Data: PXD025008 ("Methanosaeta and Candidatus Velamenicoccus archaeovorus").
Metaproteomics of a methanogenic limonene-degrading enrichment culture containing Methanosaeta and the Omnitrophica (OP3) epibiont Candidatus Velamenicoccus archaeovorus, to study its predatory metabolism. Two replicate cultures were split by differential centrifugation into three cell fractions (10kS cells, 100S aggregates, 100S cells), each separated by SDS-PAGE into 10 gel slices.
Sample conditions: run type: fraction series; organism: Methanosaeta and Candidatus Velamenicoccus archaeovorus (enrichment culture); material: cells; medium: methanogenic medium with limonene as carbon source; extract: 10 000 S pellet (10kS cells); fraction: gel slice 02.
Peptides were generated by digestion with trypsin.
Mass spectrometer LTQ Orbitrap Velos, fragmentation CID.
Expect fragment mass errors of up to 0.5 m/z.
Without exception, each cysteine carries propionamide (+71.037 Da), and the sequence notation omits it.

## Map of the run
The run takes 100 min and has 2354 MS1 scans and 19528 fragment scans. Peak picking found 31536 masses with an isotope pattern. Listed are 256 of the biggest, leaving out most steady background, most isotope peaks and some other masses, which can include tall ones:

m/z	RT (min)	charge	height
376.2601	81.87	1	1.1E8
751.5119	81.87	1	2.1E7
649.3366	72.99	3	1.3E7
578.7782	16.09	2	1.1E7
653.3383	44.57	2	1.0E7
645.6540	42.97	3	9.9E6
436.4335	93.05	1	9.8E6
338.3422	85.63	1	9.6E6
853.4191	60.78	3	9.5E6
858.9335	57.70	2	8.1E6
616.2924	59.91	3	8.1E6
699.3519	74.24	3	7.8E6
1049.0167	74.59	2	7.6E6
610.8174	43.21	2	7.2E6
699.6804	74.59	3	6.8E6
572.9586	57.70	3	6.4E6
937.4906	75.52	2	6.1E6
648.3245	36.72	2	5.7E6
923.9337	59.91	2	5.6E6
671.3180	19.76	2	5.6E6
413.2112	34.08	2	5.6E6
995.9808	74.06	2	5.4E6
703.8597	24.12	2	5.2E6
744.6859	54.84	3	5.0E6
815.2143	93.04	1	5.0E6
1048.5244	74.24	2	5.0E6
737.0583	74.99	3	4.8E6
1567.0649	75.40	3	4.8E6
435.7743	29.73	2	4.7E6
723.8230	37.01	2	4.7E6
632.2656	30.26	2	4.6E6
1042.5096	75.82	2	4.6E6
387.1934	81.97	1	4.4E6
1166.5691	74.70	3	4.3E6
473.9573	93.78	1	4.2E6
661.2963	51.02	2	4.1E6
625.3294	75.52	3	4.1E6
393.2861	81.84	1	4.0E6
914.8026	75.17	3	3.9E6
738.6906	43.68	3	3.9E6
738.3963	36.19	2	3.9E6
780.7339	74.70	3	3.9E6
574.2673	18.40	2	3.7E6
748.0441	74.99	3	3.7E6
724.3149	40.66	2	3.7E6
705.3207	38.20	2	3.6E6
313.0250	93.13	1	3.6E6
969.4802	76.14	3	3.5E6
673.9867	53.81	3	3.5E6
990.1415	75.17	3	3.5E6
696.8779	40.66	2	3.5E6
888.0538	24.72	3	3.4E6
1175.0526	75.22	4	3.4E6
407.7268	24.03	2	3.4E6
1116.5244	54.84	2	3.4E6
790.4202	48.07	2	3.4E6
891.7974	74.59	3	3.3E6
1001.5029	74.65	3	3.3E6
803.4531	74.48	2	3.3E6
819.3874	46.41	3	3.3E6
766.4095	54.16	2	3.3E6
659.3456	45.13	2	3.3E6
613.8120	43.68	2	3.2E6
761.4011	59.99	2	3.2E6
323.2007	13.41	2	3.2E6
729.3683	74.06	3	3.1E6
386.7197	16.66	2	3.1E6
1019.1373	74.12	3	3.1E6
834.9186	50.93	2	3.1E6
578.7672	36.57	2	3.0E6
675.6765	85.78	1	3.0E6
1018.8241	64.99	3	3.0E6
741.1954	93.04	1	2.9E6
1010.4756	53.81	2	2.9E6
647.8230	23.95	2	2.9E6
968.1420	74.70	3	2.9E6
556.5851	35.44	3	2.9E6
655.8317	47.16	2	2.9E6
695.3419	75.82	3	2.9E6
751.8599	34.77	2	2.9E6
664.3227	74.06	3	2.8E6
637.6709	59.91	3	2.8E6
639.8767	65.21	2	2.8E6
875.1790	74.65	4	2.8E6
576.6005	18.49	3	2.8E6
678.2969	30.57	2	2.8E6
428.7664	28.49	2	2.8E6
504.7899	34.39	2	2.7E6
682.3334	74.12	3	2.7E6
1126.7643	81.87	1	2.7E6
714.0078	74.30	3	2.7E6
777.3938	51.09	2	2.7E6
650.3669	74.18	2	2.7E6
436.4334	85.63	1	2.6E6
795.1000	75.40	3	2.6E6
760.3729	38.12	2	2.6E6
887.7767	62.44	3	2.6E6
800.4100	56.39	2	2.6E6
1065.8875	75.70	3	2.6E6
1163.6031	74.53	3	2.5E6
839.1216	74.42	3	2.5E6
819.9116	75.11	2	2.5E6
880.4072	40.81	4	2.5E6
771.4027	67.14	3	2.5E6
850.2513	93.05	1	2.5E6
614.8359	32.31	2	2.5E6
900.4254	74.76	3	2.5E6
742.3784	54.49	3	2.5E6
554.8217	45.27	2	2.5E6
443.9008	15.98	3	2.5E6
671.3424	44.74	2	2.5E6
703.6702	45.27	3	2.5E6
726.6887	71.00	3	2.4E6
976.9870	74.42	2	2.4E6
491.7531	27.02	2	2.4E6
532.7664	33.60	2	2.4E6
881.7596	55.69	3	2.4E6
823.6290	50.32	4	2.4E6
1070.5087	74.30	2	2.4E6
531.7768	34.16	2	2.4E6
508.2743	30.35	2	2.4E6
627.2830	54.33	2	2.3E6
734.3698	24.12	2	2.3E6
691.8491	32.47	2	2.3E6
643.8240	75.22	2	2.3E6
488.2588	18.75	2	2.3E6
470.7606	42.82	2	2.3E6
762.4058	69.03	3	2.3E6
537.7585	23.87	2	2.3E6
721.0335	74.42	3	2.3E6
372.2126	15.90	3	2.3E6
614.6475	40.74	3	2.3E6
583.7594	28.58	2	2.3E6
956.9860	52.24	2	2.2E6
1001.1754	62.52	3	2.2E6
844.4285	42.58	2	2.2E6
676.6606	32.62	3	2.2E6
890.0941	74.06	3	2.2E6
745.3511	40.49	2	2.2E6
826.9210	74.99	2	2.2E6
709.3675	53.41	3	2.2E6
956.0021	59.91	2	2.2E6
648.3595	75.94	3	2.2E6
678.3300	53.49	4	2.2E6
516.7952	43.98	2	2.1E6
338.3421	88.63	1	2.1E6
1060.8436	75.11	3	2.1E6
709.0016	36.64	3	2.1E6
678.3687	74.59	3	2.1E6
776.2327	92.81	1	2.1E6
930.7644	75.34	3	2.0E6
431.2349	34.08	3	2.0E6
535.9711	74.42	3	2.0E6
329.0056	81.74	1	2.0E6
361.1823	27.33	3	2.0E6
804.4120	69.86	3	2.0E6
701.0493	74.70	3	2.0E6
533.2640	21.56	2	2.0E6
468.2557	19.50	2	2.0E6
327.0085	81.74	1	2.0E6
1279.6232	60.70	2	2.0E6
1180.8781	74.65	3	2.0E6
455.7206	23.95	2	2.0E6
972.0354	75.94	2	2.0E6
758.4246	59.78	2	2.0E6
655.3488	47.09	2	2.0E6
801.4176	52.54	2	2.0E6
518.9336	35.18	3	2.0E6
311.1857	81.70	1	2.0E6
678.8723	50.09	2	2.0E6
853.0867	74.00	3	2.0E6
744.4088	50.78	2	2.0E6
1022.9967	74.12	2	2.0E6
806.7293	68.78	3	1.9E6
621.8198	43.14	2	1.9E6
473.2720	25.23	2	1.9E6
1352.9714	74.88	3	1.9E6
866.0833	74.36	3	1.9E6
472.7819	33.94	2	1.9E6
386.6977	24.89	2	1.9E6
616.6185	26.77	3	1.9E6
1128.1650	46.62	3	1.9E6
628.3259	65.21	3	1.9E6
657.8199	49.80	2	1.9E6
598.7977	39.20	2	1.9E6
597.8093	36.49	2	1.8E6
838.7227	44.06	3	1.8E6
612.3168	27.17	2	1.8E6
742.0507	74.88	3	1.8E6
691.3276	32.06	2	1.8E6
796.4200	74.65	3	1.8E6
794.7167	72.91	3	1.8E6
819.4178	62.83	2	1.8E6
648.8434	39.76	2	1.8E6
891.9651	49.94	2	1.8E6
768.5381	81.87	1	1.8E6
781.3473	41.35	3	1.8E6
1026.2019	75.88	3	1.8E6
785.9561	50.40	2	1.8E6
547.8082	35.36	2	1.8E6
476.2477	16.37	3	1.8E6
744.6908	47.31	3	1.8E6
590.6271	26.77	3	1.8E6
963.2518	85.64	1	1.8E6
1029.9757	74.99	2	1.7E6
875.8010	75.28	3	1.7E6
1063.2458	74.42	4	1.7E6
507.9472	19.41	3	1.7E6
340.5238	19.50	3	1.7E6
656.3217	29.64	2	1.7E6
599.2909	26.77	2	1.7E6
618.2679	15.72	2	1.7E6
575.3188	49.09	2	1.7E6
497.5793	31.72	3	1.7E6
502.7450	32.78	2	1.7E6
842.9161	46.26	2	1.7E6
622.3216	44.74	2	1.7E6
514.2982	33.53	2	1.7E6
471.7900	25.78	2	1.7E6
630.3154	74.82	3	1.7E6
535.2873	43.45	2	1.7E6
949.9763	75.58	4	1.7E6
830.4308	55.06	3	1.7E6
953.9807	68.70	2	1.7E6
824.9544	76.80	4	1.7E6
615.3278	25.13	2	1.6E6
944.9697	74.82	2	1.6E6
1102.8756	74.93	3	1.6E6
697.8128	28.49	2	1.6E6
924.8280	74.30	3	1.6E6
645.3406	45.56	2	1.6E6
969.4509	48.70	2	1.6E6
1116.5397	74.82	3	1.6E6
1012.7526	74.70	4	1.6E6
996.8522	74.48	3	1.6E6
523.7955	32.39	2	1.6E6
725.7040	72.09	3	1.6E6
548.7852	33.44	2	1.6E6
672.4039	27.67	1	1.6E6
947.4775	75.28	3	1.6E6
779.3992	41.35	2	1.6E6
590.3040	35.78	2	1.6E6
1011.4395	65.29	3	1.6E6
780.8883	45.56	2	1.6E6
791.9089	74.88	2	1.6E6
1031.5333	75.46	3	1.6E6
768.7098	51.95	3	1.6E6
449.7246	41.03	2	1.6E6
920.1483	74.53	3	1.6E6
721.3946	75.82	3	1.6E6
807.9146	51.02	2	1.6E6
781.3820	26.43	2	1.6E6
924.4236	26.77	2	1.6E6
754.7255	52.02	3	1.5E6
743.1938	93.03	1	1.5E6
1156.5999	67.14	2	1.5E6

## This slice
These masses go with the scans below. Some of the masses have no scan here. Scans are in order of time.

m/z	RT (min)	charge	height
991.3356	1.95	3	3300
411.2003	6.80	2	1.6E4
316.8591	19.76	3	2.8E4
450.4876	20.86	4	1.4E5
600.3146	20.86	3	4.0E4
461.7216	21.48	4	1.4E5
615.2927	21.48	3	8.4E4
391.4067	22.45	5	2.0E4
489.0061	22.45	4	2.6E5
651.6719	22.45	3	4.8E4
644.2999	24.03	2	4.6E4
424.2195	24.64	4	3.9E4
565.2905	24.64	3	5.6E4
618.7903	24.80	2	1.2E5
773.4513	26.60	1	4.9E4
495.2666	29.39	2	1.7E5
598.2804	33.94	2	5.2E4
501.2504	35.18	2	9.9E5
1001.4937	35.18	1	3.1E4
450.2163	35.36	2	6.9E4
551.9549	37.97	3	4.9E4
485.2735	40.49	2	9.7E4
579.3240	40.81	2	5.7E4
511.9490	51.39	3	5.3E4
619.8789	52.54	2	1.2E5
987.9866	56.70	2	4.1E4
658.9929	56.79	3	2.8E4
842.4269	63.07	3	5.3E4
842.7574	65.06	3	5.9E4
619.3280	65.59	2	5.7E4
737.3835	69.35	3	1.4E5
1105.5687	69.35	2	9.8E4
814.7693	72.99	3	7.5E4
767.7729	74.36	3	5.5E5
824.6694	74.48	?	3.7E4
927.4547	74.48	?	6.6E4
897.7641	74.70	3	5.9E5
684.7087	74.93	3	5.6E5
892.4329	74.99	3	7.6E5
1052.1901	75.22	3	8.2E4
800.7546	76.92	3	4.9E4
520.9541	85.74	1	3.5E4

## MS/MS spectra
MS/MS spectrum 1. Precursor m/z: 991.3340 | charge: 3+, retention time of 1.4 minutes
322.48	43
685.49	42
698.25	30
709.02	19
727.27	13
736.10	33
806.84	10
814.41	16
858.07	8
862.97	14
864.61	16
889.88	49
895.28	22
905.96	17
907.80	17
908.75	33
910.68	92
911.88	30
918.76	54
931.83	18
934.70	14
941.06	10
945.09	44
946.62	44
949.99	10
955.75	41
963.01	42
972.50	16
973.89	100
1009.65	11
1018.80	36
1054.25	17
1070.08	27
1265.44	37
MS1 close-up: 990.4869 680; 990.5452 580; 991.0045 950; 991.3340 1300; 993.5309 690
Labelled peaks: no ion series assigned
Call: no reliable match

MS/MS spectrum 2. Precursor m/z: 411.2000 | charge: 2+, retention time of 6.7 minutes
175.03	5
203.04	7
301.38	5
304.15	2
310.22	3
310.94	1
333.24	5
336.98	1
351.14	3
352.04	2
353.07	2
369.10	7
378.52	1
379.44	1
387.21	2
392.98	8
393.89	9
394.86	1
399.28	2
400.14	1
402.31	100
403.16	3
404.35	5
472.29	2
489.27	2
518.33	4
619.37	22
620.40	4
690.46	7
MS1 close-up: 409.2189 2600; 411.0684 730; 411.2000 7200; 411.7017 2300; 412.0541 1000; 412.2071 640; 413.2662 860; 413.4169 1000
Labelled peaks:
- 402.31: precursor-18(2+)
- 619.37: y6
- 690.46: y7
- 203.04: b2
- 333.24: y3
- 404.35: y4
- 620.40: y6 iso1
- 518.33: y5
- 310.22: y6(2+)
- 304.15: b3
- 489.27: b5
Call: MATNASAR
Posterior probability: 0.99
Lower-ranked matches: none in contention

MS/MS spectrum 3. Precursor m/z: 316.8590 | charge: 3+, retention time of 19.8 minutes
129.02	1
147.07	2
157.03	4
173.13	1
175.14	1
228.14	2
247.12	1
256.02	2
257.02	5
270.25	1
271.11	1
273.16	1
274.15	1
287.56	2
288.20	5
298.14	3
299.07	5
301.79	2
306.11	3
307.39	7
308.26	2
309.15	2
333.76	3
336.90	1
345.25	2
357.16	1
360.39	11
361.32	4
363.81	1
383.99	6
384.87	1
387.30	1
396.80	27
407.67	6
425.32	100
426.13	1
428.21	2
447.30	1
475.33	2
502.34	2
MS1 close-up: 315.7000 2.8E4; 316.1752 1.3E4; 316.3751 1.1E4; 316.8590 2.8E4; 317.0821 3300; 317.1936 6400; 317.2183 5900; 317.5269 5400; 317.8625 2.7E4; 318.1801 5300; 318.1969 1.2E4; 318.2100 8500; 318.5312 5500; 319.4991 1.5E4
Labelled peaks:
- 425.32: y8(2+)
- 396.80: y7(2+)
- 299.07: b4
- 228.14: b3
Call: VGAAAYLKR
Posterior probability: 0.95
Lower-ranked matches: none in contention

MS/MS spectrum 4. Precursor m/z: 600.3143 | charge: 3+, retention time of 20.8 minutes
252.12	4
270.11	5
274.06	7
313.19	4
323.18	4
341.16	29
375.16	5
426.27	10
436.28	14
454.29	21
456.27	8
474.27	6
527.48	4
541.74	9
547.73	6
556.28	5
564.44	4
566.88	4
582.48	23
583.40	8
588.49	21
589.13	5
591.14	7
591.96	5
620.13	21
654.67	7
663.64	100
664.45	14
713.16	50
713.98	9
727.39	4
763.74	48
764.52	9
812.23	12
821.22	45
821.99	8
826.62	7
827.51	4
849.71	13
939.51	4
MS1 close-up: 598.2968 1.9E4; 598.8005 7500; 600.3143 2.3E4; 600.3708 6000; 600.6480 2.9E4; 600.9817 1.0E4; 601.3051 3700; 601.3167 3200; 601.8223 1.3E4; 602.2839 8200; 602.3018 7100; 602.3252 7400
Labelled peaks:
- 663.64: y12(2+)
- 713.16: y13(2+)
- 763.74: y14(2+)
- 821.22: y15(2+)
- 582.48: y10-18(2+)
- 620.13: y11(2+)
- 849.71: y16(2+)
- 456.27: b5-18
- 274.06: b3
- 474.27: b5
- 375.16: b4
- 527.48: y9(2+)
Call: TGDTVSGQIRPPKEGEK
Posterior probability: 0.99
Lower-ranked matches: none in contention

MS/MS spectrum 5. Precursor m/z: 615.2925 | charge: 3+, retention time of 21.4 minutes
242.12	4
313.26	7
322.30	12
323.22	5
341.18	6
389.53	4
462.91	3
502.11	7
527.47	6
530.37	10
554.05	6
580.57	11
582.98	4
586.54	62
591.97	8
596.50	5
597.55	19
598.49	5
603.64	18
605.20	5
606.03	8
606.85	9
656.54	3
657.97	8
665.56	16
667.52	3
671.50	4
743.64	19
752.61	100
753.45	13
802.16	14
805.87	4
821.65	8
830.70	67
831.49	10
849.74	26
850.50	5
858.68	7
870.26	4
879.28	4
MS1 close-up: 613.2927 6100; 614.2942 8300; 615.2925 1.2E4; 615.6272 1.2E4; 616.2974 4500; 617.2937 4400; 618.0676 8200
Labelled peaks:
- 752.61: y12(2+)
- 830.70: y14(2+)
- 586.54: y15(3+)
- 849.74: b15(2+)
- 665.56: y11(2+)
- 802.16: y13(2+)
- 530.37: y5
- 821.65: y14-18(2+)
- 657.97: b11(2+)
- 591.97: y10(2+)
- 341.18: b4
- 527.47: y9(2+)
- 242.12: b3
- 462.91: y8(2+)
- 667.52: y6
Call: SPGVCFEEEQHPTGKK
Posterior probability: 0.99
Lower-ranked matches: none in contention

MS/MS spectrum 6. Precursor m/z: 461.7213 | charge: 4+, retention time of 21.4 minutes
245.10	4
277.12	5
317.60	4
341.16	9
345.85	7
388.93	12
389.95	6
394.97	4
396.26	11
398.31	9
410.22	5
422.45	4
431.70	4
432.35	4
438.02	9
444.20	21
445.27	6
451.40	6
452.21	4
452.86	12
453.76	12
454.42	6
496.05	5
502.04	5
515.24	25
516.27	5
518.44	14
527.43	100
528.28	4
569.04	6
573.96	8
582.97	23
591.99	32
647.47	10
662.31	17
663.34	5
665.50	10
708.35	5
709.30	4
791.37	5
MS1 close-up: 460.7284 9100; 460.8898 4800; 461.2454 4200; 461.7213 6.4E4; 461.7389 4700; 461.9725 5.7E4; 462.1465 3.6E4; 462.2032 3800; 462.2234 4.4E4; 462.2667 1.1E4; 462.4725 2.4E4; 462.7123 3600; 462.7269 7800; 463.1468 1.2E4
The same neutral mass as scan 5, at another charge and at about the same time. Shared peaks include scan 5's b4, y9(2+), y10(2+) and y11(2+).
Labelled peaks:
- 527.43: y9(2+)
- 591.99: y10(2+)
- 515.24: b5
- 582.97: y10-18(2+)
- 444.20: y11(3+)
- 662.31: b6
- 518.44: y9-18(2+)
- 453.76: y8-18(2+)
- 396.26: b7(2+)
- 665.50: y11(2+)
- 341.16: b4
- 398.31: y7(2+)
- 791.37: b7
- 663.34: b6 iso1
Call: SPGVCFEEEQHPTGKK
Posterior probability: 0.90
Lower-ranked matches: none in contention

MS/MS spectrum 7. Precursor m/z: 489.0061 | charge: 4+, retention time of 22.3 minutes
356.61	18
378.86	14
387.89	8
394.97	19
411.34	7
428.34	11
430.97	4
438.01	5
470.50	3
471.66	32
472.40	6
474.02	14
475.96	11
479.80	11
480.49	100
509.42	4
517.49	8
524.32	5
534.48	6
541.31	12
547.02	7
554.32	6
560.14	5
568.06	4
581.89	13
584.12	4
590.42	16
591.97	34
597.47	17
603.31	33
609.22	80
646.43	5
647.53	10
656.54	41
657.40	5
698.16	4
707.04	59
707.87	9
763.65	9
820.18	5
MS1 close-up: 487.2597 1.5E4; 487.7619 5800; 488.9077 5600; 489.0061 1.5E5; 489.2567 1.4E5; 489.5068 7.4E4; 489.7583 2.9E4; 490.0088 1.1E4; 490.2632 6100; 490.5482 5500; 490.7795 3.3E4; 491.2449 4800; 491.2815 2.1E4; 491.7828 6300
Labelled peaks:
- 609.22: y15(3+)
- 707.04: y11(2+)
- 656.54: y10(2+)
- 591.97: y9(2+)
- 603.31: b15(3+)
- 471.66: y11(3+)
- 394.97: y9(3+)
- 356.61: y8(3+)
- 590.42: b10(2+) or y14(3+)
- 541.31: b5
- 428.34: b4
- 479.80: b12(3+)
- 647.53: y10-18(2+)
- 763.65: y12(2+)
- 411.34: b4-17
- 534.48: y8(2+)
- 820.18: y13(2+)
- 524.32: b5-17
- 646.43: y5
Call: KGELLTEDRHQELQEK
Posterior probability: 0.99
Lower-ranked matches: none in contention

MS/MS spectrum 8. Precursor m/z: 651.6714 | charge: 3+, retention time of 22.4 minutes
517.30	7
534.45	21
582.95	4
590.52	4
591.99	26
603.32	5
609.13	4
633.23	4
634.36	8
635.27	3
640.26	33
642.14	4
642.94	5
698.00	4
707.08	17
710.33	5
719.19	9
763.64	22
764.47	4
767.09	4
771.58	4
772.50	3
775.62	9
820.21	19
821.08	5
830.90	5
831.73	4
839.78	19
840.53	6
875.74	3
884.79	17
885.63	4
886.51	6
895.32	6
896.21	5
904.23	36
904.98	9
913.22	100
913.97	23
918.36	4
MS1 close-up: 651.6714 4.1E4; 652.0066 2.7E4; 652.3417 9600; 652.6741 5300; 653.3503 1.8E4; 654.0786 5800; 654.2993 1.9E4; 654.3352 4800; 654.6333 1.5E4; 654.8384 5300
Same neutral mass as scan 7, in a different charge state and at about the same time. Recurring here: that scan's y8(2+), y9(2+), y11(2+), y12(2+) and y13(2+).
Labelled peaks:
- 913.22: y15(2+)
- 904.23: b15(2+)
- 591.99: y9(2+)
- 763.64: y12(2+)
- 534.45: y8(2+)
- 820.21: y13(2+)
- 839.78: b14(2+)
- 884.79: y14(2+)
- 707.08: y11(2+)
- 719.19: b12(2+)
- 775.62: b13(2+)
- 517.30: y4
- 886.51: b8
Call: KGELLTEDRHQELQEK
Posterior probability: 0.99
Lower-ranked matches: none in contention

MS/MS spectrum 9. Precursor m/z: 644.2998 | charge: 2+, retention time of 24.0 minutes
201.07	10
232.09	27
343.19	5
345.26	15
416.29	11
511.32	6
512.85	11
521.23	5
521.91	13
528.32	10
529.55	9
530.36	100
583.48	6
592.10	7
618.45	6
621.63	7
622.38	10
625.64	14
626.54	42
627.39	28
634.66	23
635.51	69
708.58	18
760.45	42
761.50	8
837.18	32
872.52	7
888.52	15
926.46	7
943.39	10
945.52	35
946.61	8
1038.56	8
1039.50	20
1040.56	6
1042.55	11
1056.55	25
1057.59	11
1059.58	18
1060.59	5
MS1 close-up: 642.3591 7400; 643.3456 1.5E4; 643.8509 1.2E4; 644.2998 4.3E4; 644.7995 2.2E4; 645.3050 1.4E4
Labelled peaks:
- 530.36: y5
- 635.51: precursor-18(2+)
- 760.45: y7
- 945.52: y9
- 232.09: y2
- 1056.55: b10
- 1039.50: b10-17
- 1059.58: y10
- 888.52: y8
- 345.26: y3
- 416.29: y4
- 1042.55: y10-17
- 1057.59: b10 iso1
- 943.39: b9
- 528.32: b5
- 201.07: a2
- 946.61: y9 iso1
- 761.50: y7 iso1
- 1038.56: b10-18
- 926.46: b9-17
- 872.52: b8
- 511.32: b5-17
- 1040.56: b10-17 iso1
- 1060.59: y10 iso1
- 521.23: y10-18(2+)
- 343.19: b3
Call: DINGQDDNAIGR
Posterior probability: 0.99
Lower-ranked matches: none in contention

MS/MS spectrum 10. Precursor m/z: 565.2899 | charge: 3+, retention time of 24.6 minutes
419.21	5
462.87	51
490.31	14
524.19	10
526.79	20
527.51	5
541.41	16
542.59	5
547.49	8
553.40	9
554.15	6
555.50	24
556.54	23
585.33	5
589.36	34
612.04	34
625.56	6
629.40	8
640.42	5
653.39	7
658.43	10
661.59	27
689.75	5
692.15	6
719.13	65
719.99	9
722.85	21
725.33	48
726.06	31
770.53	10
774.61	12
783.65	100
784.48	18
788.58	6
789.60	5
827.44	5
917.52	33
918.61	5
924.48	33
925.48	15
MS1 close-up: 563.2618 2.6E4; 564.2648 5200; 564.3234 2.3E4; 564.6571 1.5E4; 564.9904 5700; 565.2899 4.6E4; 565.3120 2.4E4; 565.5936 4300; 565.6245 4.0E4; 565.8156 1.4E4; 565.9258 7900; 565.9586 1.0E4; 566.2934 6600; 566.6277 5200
Labelled peaks:
- 783.65: y13(2+)
- 719.13: y12(2+)
- 462.87: y7(2+)
- 612.04: y10(2+)
- 924.48: y7
- 661.59: y11(2+)
- 555.50: y9(2+)
- 526.79: y8(2+)
- 925.48: y7 iso1
- 774.61: y13-18(2+)
- 770.53: b7
- 629.40: b11(2+)
- 653.39: y5
- 827.44: y6
- 585.33: b5
- 419.21: y3-18
Call: KEDVIGKPCSEVYR
Posterior probability: 0.99
Lower-ranked matches: none in contention

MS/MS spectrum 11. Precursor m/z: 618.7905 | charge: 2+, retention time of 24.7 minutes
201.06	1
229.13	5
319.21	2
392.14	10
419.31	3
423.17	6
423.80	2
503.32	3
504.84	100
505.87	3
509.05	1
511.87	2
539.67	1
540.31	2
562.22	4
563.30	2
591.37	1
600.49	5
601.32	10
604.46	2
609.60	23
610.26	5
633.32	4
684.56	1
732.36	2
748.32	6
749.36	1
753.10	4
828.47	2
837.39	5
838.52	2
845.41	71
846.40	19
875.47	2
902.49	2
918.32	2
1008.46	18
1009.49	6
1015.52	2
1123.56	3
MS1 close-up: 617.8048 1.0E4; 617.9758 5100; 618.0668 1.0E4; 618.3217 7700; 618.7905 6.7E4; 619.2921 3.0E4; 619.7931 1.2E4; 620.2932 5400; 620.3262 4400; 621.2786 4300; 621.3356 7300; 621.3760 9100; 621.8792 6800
Labelled peaks:
- 504.84: y9(2+)
- 845.41: y8
- 609.60: precursor-18(2+)
- 846.40: y8 iso1
- 1008.46: y9
- 392.14: b3
- 748.32: y7
- 1009.49: y9 iso1
- 423.17: y8(2+)
- 229.13: b2
- 633.32: y6
- 562.22: y10(2+)
- 1123.56: y10
- 604.46: b5
- 319.21: y3
- 732.36: b6
- 749.36: y7 iso1
Call: IDYPDQGEATK
Posterior probability: 0.99
Lower-ranked matches: none in contention

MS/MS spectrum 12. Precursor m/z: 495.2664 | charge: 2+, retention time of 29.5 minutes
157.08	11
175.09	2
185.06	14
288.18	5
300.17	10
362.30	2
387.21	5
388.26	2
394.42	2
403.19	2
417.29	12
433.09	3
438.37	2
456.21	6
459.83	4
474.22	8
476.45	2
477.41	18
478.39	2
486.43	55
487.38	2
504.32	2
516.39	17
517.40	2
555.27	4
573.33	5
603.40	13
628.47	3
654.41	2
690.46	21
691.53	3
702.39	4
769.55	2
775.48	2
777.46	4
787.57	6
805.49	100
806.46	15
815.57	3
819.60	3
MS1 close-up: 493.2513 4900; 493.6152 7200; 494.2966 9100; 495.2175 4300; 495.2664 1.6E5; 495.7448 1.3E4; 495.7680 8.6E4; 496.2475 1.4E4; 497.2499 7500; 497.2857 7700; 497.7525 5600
Labelled peaks:
- 805.49: y7
- 486.43: precursor-18(2+)
- 690.46: y6
- 516.39: y4
- 806.46: y7 iso1
- 185.06: b2
- 603.40: y5
- 417.29: y3
- 157.08: a2 or y1-18
- 300.17: b3
- 474.22: b5
- 456.21: b5-18
- 573.33: b6
- 288.18: y2
- 387.21: b4
- 555.27: b6-18
- 459.83: y8(2+)
- 702.39: b7
- 815.57: b8
- 691.53: y6 iso1
- 517.40: y4 iso1
- 403.19: y7(2+)
- 175.09: y1
Call: AIDSSVELR
Posterior probability: 0.99
Lower-ranked matches: none in contention

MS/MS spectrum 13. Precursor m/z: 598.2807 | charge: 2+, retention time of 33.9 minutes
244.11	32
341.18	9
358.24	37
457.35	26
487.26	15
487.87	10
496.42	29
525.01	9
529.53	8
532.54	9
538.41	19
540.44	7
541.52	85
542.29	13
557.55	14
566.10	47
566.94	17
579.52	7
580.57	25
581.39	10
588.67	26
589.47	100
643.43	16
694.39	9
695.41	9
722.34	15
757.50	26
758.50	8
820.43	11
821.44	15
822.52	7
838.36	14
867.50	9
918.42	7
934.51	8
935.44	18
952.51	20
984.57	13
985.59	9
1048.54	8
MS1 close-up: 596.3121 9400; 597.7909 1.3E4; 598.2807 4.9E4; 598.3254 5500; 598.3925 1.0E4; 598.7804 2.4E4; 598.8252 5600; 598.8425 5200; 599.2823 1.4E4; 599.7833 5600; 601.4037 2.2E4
Labelled peaks:
- 589.47: precursor-18(2+)
- 358.24: y3
- 244.11: y2
- 496.42: y8(2+)
- 757.50: y6
- 457.35: y4
- 952.51: b8
- 935.44: b8-17
- 643.43: y5
- 821.44: b7-17
- 722.34: b6-17
- 838.36: b7
- 820.43: b7-18
- 525.01: y9(2+)
- 341.18: y3-17
- 1048.54: y9
- 934.51: b8-18
- 758.50: y6 iso1
- 822.52: b7-17 iso1
Call: FGSM(+15.99)NWVNPK
Posterior probability: 0.99
Lower-ranked matches: none in contention

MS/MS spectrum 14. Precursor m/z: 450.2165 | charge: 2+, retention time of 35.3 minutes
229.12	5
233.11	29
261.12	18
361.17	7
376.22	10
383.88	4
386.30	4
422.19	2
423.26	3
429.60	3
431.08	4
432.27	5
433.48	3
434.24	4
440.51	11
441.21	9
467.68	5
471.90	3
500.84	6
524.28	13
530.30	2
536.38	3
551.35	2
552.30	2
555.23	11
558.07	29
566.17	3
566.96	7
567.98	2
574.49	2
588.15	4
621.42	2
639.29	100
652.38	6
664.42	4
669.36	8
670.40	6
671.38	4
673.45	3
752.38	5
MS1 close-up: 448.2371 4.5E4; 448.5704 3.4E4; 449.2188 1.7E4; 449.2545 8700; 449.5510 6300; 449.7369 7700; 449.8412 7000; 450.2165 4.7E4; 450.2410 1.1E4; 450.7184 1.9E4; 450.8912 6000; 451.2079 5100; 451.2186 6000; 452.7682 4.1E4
Labelled peaks:
- 639.29: y5
- 233.11: a2
- 261.12: b2
- 524.28: y4
- 376.22: b3
- 441.21: precursor-18(2+)
- 361.17: y3
- 752.38: y6
Call: FLDYADR
Posterior probability: 0.98
Lower-ranked matches: none in contention

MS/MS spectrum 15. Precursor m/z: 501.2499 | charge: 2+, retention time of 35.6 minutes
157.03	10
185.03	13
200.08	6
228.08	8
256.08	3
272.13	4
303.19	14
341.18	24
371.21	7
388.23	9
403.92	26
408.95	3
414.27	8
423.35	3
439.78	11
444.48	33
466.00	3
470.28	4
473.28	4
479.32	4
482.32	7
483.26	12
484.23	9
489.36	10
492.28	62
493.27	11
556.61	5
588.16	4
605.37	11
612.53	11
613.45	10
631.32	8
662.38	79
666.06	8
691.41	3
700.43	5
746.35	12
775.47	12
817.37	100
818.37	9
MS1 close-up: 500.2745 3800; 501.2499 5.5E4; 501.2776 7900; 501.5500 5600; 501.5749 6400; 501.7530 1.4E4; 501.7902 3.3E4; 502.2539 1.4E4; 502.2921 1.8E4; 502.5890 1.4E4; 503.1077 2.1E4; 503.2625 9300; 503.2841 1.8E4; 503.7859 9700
Labelled peaks:
- 817.37: y7
- 492.28: precursor-18(2+)
- 185.03: b2
- 746.35: y6
- 605.37: b6
- 157.03: a2
- 818.37: y7 iso1
- 631.32: y5
- 228.08: a3
- 371.21: b4
- 256.08: b3
Call: AIADSFYSK
Posterior probability: 0.99
Lower-ranked matches: none in contention

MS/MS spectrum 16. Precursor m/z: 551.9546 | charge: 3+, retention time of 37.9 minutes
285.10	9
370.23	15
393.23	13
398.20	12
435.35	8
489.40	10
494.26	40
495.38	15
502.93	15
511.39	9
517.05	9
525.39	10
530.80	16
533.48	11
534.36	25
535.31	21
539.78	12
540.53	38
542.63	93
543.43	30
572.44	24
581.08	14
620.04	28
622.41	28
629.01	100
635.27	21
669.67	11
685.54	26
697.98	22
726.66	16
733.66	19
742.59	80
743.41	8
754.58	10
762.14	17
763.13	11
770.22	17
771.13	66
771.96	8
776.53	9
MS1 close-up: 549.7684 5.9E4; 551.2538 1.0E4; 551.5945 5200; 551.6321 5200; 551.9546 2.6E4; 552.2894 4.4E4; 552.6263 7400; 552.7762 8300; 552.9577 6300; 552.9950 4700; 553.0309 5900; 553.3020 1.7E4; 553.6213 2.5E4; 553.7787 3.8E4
Labelled peaks:
- 629.01: y10(2+)
- 742.59: y12(2+)
- 771.13: y13(2+)
- 494.26: y4
- 685.54: y11(2+)
- 495.38: y4 iso1
- 581.08: b10(2+)
- 393.23: y3
- 398.20: b4
- 754.58: b13(2+) or b7
- 285.10: b3
- 511.39: b5
- 517.05: b9(2+)
- 435.35: b8(2+)
Call: LGNILKDDYQTVM(+15.99)K
Posterior probability: 0.99
Lower-ranked matches: none in contention

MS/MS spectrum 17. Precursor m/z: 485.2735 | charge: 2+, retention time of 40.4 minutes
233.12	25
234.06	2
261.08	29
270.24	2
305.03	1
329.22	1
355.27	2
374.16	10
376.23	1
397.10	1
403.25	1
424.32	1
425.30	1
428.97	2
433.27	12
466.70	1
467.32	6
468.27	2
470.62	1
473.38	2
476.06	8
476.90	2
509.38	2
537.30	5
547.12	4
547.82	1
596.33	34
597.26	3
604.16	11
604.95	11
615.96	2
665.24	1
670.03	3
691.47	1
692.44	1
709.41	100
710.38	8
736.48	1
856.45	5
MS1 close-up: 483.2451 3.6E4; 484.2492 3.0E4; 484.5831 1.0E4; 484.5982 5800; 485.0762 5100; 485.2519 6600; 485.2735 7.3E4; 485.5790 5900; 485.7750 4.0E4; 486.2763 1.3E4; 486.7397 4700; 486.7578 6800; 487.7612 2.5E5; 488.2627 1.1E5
Labelled peaks:
- 709.41: y7
- 596.33: y6
- 261.08: b2
- 233.12: a2
- 433.27: y5
- 374.16: b3
- 476.06: precursor-18(2+)
- 710.38: y7 iso1
- 537.30: b4
- 856.45: y8
- 597.26: y6 iso1
- 355.27: y7(2+)
- 509.38: a4
Call: LFLYGAASK
Posterior probability: 0.99
Lower-ranked matches: none in contention

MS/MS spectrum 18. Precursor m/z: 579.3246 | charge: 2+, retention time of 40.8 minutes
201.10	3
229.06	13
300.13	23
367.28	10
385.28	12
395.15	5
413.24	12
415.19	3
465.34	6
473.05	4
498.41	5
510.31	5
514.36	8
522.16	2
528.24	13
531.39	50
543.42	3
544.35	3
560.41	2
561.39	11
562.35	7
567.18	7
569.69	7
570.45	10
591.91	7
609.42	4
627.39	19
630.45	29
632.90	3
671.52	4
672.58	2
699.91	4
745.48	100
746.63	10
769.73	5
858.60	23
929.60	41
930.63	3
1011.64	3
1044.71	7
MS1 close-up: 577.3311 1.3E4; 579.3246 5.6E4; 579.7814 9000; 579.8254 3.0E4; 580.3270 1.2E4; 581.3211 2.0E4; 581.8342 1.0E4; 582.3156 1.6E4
Labelled peaks:
- 745.48: y7
- 531.39: y5
- 929.60: y9
- 630.45: y6
- 300.13: b3
- 858.60: y8
- 627.39: b6
- 528.24: b5
- 229.06: b2
- 385.28: a4
- 413.24: b4
- 746.63: y7 iso1
- 570.45: precursor-18(2+)
- 514.36: y5-17
- 1044.71: y10
- 465.34: y9(2+)
- 395.15: b4-18
- 510.31: b5-18
- 609.42: b6-18
- 930.63: y9 iso1
- 1011.64: b10
- 201.10: a2
Call: IDALDVPSTVK
Posterior probability: 0.99
Lower-ranked matches: none in contention

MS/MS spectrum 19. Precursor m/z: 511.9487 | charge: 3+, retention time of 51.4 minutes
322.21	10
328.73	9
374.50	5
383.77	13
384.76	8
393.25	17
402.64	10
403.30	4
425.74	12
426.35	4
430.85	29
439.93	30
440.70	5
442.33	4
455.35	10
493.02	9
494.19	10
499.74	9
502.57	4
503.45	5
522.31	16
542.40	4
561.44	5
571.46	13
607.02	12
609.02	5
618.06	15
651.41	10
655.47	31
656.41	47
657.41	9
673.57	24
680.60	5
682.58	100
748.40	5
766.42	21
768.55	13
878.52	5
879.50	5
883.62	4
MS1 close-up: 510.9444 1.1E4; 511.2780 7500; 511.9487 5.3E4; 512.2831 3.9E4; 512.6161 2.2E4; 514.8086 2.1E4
Labelled peaks:
- 655.47: b6
- 439.93: y7(2+)
- 766.42: y6
- 393.25: y3
- 522.31: y4
- 383.77: y6(2+)
- 768.55: b7
- 571.46: b10(2+)
- 607.02: b11(2+)
- 322.21: y2
- 651.41: y5
- 455.35: b4
- 680.60: b12(2+)
- 748.40: y6-18
- 442.33: b8(2+)
- 883.62: b8
- 542.40: b5
Call: KLNVSILDEEAFR
Posterior probability: 0.99
Lower-ranked matches: none in contention

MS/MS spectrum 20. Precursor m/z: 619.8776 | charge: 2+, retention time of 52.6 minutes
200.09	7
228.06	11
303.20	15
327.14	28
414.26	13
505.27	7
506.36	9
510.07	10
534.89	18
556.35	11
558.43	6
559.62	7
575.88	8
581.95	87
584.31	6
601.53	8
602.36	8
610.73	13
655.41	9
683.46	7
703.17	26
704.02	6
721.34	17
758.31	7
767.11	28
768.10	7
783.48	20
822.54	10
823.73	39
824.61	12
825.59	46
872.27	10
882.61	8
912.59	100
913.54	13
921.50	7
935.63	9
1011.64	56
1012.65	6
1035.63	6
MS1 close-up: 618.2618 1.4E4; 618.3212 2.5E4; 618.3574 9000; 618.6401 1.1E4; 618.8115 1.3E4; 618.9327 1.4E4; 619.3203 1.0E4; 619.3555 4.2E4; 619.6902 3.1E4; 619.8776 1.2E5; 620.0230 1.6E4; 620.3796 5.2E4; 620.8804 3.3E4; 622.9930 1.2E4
Labelled peaks:
- 912.59: y9
- 1011.64: y10
- 825.59: y8
- 327.14: b3
- 610.73: precursor-18(2+)
- 414.26: b4
- 913.54: y9 iso1
- 228.06: b2
- 506.36: y10(2+)
- 200.09: a2
- 1012.65: y10 iso1
- 558.43: y5
Call: NLVSPGIALLNK
Posterior probability: 0.90
Lower-ranked matches: none in contention

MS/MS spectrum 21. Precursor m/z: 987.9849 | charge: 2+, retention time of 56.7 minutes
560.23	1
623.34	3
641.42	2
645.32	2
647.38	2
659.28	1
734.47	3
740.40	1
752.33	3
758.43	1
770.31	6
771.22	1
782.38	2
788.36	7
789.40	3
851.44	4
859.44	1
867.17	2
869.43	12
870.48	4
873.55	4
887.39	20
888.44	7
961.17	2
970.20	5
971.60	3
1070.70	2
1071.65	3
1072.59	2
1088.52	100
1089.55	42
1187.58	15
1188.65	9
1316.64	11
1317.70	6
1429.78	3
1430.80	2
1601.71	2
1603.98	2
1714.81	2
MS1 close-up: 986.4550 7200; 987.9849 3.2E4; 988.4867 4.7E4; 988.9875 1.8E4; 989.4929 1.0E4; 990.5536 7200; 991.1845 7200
Labelled peaks:
- 1088.52: y9
- 1089.55: y9 iso1
- 887.39: b8
- 1187.58: y10
- 869.43: b8-18
- 1316.64: y11
- 1188.65: y10 iso1
- 888.44: b8 iso1
- 788.36: b7
- 770.31: b7-18
- 1317.70: y11 iso1
- 870.48: b8-18 iso1
- 734.47: y6
- 1429.78: y12
- 789.40: b7 iso1
- 1071.65: y9-17
- 641.42: b6-18
- 867.17: y15(2+)
- 1601.71: b14
- 1072.59: y9-17 iso1
- 1430.80: y12 iso1
- 647.38: y5
- 659.28: b6
- 771.22: b7-18 iso1
Call: ELESSLEVPEQSSWLNK
Posterior probability: 0.99
Lower-ranked matches: none in contention

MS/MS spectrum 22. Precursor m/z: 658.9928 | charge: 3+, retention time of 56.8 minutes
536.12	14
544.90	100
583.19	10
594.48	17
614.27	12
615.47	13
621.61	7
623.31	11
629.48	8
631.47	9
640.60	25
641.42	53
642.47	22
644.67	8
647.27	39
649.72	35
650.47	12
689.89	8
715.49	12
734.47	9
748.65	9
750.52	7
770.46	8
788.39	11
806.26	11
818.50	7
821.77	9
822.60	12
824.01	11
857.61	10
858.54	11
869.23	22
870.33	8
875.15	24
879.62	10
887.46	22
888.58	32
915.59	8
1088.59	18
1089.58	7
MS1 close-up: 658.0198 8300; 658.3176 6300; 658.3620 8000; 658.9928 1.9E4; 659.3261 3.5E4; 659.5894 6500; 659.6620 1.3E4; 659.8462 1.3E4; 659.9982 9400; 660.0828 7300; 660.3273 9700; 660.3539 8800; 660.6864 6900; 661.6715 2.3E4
Same neutral mass as scan 21, at another charge and at about the same time. Recurring here: that scan's b7, b8, y5, y6 and y9.
Labelled peaks:
- 544.90: y9(2+)
- 641.42: b6-18
- 647.27: y5
- 887.46: b8
- 642.47: b6-18 iso1
- 1088.59: y9
- 594.48: y10(2+)
- 715.49: y12(2+)
- 788.39: b7
- 734.47: y6
- 629.48: y5-18
- 770.46: b7-18
- 621.61: b11(2+)
- 1089.58: y9 iso1
Call: ELESSLEVPEQSSWLNK
Posterior probability: 0.90
Lower-ranked matches: none in contention

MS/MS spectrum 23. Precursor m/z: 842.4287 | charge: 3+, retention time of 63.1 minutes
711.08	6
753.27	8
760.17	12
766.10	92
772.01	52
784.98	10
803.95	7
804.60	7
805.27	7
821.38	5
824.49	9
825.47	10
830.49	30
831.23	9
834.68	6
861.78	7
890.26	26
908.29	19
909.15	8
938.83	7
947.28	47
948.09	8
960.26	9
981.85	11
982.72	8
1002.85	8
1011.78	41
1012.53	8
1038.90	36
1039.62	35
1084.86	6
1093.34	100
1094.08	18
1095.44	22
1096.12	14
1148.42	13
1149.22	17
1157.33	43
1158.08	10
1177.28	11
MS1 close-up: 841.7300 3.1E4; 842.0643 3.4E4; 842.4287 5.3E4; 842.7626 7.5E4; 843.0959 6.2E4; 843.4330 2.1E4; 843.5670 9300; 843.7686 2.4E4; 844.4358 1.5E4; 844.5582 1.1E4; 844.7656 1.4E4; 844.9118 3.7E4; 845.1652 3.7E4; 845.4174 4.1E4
Labelled peaks:
- 1093.34: y18(2+)
- 772.01: y19(3+)
- 947.28: y16(2+)
- 1157.33: y19(2+)
- 1011.78: y17(2+)
- 890.26: y15(2+) or b15(2+)
- 861.78: y14(2+)
- 803.95: y13(2+)
- 711.08: y12(2+)
- 834.68: y7
Call: LVQYENGDWQMLVDSKPYVIK
Posterior probability: 0.99
Lower-ranked matches: none in contention

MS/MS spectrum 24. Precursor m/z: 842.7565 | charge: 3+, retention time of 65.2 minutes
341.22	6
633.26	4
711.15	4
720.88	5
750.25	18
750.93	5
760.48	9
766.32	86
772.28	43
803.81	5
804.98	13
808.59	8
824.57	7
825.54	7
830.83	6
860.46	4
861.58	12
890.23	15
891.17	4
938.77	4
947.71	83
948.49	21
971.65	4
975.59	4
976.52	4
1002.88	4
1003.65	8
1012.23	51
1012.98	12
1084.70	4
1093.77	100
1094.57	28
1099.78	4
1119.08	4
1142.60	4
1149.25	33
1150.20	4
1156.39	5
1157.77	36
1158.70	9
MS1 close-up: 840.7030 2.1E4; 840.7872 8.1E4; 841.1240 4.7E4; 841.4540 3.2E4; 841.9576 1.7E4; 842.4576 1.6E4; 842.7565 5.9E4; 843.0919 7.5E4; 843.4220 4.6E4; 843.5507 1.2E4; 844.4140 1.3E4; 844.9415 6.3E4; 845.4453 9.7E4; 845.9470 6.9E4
Compared with scan 23, the neutral mass is about 0.98 Da heavier. The peaks in common include scan 23's y12(2+), y13(2+), y14(2+), y16(2+), y17(2+), y18(2+), y19(2+) and y19(3+).
Labelled peaks:
- 1093.77: y18(2+)
- 947.71: y16(2+)
- 1012.23: y17(2+)
- 772.28: y19(3+)
- 1157.77: y19(2+)
- 890.23: y15(2+)
- 861.58: y14(2+)
- 803.81: y13(2+)
- 711.15: y12(2+)
- 633.26: b5
Call: LVQYEN(+0.98)GDWQMLVDSKPYVIK
Posterior probability: 0.95
Lower-ranked matches: none in contention

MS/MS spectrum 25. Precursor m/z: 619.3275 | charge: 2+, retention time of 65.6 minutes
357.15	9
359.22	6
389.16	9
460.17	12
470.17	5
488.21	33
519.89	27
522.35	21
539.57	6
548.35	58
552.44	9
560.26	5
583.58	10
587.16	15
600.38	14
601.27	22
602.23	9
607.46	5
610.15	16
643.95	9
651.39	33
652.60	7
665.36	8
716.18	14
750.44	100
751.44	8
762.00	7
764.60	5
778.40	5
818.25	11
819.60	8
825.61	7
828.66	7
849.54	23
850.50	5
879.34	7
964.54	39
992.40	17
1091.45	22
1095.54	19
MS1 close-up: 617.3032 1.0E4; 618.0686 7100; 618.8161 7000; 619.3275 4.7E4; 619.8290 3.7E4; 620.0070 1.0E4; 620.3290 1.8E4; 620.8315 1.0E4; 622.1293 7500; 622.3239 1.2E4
Labelled peaks:
- 750.44: y6
- 548.35: y9(2+)
- 964.54: y8
- 651.39: y5
- 488.21: b5
- 849.54: y7
- 1091.45: b10
- 522.35: y4
- 1095.54: y9
- 992.40: b9
- 610.15: precursor-18(2+)
- 587.16: b6
- 389.16: b4
- 751.44: y6 iso1
- 879.34: b8
- 359.22: y3
- 470.17: b5-18
- 850.50: y7 iso1
Call: AAMDVVEYLVK
Posterior probability: 0.99
Lower-ranked matches: none in contention

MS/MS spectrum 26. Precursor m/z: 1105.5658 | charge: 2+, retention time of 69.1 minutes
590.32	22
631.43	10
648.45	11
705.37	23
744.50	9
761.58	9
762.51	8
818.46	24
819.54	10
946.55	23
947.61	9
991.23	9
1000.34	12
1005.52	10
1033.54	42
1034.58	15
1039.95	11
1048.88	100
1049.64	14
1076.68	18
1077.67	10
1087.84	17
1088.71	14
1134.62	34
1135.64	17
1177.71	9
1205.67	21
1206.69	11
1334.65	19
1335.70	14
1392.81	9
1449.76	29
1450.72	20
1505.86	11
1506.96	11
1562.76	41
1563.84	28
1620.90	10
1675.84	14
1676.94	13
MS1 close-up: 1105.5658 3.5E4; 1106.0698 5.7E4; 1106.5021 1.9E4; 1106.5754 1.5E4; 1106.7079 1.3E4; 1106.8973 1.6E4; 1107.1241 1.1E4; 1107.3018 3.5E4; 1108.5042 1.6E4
Labelled peaks:
- 1048.88: y19(2+)
- 1033.54: y9
- 1562.76: y14
- 1134.62: y10
- 1449.76: y13
- 1563.84: y14 iso1
- 818.46: y7
- 705.37: y6
- 946.55: y8
- 590.32: y5
- 1205.67: y11
- 1450.72: y13 iso1
- 1334.65: y12
- 1076.68: b10
- 1135.64: y10 iso1
- 1034.58: y9 iso1
- 1675.84: y15
- 1335.70: y12 iso1
- 1676.94: y15 iso1
- 1000.34: y18(2+)
- 648.45: b6
- 1506.96: b14 iso1
- 1505.86: b14
- 1206.69: y11 iso1
- 819.54: y7 iso1
- 631.43: b6-17
- 1620.90: b15
- 1005.52: b9
- 1077.67: b10 iso1
- 947.61: y8 iso1
- 744.50: b7-17
- 991.23: y18-18(2+)
- 1392.81: b13
- 1177.71: b11
- 761.58: b7
Call: NPPILILDEATSQLDSQAER
Posterior probability: 0.99
Lower-ranked matches: none in contention

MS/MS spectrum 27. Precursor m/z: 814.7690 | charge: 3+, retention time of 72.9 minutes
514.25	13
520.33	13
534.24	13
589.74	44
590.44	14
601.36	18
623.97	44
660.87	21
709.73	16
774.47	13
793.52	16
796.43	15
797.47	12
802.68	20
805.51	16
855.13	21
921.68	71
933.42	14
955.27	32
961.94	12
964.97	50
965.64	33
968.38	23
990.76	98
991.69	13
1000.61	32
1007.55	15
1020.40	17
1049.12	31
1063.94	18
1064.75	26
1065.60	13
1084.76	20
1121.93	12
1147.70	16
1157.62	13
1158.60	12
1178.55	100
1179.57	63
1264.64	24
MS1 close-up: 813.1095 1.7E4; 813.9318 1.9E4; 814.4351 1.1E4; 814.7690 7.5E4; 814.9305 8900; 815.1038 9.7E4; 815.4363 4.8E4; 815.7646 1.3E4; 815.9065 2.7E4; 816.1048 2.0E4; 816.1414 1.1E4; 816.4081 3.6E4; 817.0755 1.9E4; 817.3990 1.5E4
Labelled peaks:
- 1178.55: y11
- 921.68: y18(2+)
- 1179.57: y11 iso1
- 964.97: y19(2+)
- 623.97: b13-18(2+)
- 955.27: b19(2+)
- 1000.61: y20(2+)
- 1049.12: b21(2+)
- 1264.64: b13
- 968.38: y9
- 1084.76: b22(2+)
- 601.36: b6
- 1020.40: b20(2+)
- 793.52: b8-18
- 805.51: y8
- 1147.70: b12-18
- 1007.55: b10
- 514.25: b5
- 534.24: y5
- 1121.93: y22(2+)
Call: SILEASPLPVGTVPIYEAAMGAQK
Posterior probability: 0.90
Lower-ranked matches: none in contention

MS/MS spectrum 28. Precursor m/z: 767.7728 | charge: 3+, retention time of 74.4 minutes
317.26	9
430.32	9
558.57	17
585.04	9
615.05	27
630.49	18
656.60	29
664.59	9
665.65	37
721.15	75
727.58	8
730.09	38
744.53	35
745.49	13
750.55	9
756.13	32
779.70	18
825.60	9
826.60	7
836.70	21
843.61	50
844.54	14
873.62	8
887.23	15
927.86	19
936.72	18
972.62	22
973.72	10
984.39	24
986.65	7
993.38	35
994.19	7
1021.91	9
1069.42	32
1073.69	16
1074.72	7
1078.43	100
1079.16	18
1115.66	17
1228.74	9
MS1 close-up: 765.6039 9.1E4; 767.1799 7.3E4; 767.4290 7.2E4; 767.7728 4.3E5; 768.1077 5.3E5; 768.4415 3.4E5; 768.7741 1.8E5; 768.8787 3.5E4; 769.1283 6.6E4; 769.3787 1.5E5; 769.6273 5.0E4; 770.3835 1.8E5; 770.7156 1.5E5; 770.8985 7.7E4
Labelled peaks:
- 1078.43: b19(2+)
- 721.15: b12-18(2+)
- 843.61: y8
- 730.09: b12(2+)
- 665.65: b11(2+)
- 744.53: y7 or b6
- 993.38: b17(2+)
- 1069.42: b19-18(2+)
- 656.60: b11-18(2+)
- 615.05: b10(2+)
- 972.62: y9
- 836.70: b14(2+)
- 936.72: b16(2+)
- 779.70: y14(2+) or b13(2+)
- 630.49: y6
- 558.57: b9(2+)
- 1115.66: b9
- 1073.69: y10
- 887.23: b15(2+)
- 844.54: y8 iso1
- 973.72: y9 iso1
- 1021.91: b18(2+)
- 1228.74: b10
- 825.60: y8-18
- 430.32: y4
- 317.26: y3
- 585.04: y11-18(2+)
- 727.58: y7-17 or b6-17
- 873.62: b7
- 1074.72: y10 iso1
- 986.65: b8
Call: LTIRPYELELTEVNTVLGLK
Posterior probability: 0.99
Lower-ranked matches: none in contention

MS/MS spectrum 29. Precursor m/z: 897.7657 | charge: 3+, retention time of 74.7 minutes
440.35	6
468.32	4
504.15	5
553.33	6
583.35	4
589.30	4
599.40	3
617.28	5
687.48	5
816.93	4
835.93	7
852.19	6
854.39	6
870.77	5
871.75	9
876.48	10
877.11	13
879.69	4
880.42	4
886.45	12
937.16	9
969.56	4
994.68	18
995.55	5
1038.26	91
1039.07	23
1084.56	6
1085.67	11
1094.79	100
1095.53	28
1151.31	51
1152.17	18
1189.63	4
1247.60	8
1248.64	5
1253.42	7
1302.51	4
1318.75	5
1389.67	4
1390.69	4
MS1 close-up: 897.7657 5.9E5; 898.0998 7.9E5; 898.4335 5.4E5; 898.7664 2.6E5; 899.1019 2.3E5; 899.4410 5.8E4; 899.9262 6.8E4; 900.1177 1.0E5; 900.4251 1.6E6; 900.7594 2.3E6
Labelled peaks:
- 1094.79: y21(2+)
- 1038.26: y20(2+)
- 1151.31: y22(2+)
- 994.68: y19(2+)
- 1085.67: y21-18(2+)
- 937.16: y18(2+)
- 1247.60: y11
- 1253.42: y24(2+)
- 1084.56: y10
- 852.19: y16(2+)
- 854.39: y8
- 617.28: b6
- 687.48: b14(2+)
- 1248.64: y11 iso1
- 1318.75: y12
- 504.15: b5
- 969.56: y9
- 1389.67: y13
- 589.30: a6
- 1302.51: b13
- 1189.63: b12
- 468.32: y4
- 1390.69: y13 iso1
- 583.35: y5
Call: GEGM(+15.99)ILSDAVEAIAAYDDGTIDLHAK
Posterior probability: 0.99
Lower-ranked matches: none in contention

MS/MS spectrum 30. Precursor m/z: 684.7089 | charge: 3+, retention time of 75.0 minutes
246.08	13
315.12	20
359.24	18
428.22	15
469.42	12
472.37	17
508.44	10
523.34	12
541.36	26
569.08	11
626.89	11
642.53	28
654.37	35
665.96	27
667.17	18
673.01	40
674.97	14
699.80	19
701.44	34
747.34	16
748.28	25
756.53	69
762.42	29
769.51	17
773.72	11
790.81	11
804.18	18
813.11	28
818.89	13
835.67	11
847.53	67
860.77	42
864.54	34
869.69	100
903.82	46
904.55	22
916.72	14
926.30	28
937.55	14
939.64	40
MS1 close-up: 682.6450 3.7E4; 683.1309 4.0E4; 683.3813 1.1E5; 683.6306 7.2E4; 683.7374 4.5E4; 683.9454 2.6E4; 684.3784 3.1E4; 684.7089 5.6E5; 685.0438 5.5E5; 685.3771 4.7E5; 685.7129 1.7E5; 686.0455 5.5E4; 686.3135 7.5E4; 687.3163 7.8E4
Labelled peaks:
- 869.69: y15(2+)
- 756.53: y13(2+)
- 847.53: b15(2+)
- 903.82: b16(2+)
- 939.64: b17(2+)
- 654.37: b6
- 701.44: y6
- 864.54: y7
- 926.30: y16(2+)
- 642.53: y11(2+)
- 813.11: y14(2+)
- 541.36: b5
- 315.12: b3
- 699.80: y12(2+)
- 359.24: y3
- 769.51: b7
- 472.37: y4
- 428.22: b4
- 246.08: y2
- 523.34: b5-18
- 569.08: y10(2+)
- 790.81: b14(2+)
Call: NSILILDFGSQYTQLIAR
Posterior probability: 0.99
Lower-ranked matches: none in contention

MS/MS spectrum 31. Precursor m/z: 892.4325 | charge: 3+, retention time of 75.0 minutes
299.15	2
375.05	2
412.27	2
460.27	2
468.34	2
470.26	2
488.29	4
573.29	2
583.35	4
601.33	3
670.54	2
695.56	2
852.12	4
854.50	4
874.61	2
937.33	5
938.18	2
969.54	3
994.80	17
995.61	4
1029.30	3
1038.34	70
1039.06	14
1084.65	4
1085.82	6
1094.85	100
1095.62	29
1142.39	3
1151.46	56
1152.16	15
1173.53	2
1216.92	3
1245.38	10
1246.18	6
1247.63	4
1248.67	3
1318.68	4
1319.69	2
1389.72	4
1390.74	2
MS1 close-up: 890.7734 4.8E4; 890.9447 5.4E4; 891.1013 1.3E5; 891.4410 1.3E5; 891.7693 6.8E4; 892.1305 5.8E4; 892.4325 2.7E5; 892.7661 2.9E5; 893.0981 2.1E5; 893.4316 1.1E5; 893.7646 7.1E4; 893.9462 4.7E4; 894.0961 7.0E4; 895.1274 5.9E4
Compared with scan 29, this peptide measures about 16.00 Da lighter. Shared peaks include that scan's y12, y13, y16(2+), y18(2+), y19(2+), y20(2+), y21(2+) and y22(2+). Moved by the same mass, divided by the ion's charge: scan 29's b5 to 488.29, b6 to 601.33, b12 to 1173.53, y24(2+) to 1245.38.
Labelled peaks:
- 1094.85: y21(2+)
- 1038.34: y20(2+)
- 1151.46: y22(2+)
- 994.80: y19(2+)
- 1152.16: b23-18(2+)
- 1245.38: y24(2+)
- 1085.82: y21-18(2+)
- 937.33: y18(2+)
- 852.12: y16(2+)
- 1084.65: y10
- 1247.63: y11
- 1318.68: y12
- 854.50: y8
- 488.29: b5
- 1389.72: y13
- 601.33: b6
- 969.54: y9
- 1216.92: y23(2+)
- 1248.67: y11 iso1
- 1319.69: y12 iso1
- 470.26: b5-18
- 1390.74: y13 iso1
- 468.34: y4
- 1173.53: b12
Call: GEGMILSDAVEAIAAYDDGTIDLHAK
Posterior probability: 0.99
Lower-ranked matches: none in contention

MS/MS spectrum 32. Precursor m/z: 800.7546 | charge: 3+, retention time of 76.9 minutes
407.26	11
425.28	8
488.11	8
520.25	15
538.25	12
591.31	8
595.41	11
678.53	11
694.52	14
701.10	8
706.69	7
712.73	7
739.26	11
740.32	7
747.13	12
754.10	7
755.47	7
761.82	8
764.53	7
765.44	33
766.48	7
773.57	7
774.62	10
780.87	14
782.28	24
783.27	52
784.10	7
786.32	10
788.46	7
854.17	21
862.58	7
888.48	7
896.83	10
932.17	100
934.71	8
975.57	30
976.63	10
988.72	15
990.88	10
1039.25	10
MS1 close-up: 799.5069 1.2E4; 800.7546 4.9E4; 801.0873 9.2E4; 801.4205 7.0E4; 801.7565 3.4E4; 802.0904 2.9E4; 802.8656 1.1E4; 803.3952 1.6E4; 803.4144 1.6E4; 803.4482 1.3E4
Labelled peaks:
- 932.17: y18(2+)
- 765.44: y7
- 975.57: y9
- 854.17: y16(2+)
- 988.72: y19(2+)
- 694.52: b7
- 747.13: y14(2+)
- 538.25: b5
- 595.41: b6
- 678.53: y6
- 407.26: b4-18
- 976.63: y9 iso1
- 1039.25: y20(2+)
- 591.31: y5
- 425.28: b4
- 766.48: y7 iso1
Call: (-17.03)-QLVTLGVDVIEAGFPISSPGDFR
Posterior probability: 0.90
Lower-ranked matches: none in contention

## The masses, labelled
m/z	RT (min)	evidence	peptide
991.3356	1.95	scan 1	no label
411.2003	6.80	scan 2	MATNASAR
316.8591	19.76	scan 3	VGAAAYLKR
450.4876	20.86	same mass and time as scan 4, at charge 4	TGDTVSGQIRPPKEGEK
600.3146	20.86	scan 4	TGDTVSGQIRPPKEGEK
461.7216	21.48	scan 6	SPGVCFEEEQHPTGKK
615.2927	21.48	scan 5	SPGVCFEEEQHPTGKK
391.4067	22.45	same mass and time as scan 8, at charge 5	KGELLTEDRHQELQEK
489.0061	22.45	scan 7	KGELLTEDRHQELQEK
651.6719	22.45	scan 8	KGELLTEDRHQELQEK
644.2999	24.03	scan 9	DINGQDDNAIGR
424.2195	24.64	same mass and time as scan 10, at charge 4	KEDVIGKPCSEVYR
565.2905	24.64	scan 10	KEDVIGKPCSEVYR
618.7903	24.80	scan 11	IDYPDQGEATK
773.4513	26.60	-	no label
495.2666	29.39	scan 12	AIDSSVELR
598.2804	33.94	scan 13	FGSM(+15.99)NWVNPK
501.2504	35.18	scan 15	AIADSFYSK
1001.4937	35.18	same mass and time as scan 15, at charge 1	AIADSFYSK
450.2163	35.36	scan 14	FLDYADR
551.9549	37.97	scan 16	LGNILKDDYQTVM(+15.99)K
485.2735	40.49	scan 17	LFLYGAASK
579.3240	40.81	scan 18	IDALDVPSTVK
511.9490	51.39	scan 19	KLNVSILDEEAFR
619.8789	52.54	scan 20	NLVSPGIALLNK
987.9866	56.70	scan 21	ELESSLEVPEQSSWLNK
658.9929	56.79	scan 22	ELESSLEVPEQSSWLNK
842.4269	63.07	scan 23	LVQYENGDWQMLVDSKPYVIK
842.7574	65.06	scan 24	LVQYEN(+0.98)GDWQMLVDSKPYVIK
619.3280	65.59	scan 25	AAMDVVEYLVK
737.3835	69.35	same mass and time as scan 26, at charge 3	NPPILILDEATSQLDSQAER
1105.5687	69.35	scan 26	NPPILILDEATSQLDSQAER
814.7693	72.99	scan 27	SILEASPLPVGTVPIYEAAMGAQK
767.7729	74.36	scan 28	LTIRPYELELTEVNTVLGLK
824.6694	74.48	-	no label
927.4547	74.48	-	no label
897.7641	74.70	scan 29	GEGM(+15.99)ILSDAVEAIAAYDDGTIDLHAK
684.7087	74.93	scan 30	NSILILDFGSQYTQLIAR
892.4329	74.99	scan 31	GEGMILSDAVEAIAAYDDGTIDLHAK
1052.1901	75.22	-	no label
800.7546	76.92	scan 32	(-17.03)-QLVTLGVDVIEAGFPISSPGDFR
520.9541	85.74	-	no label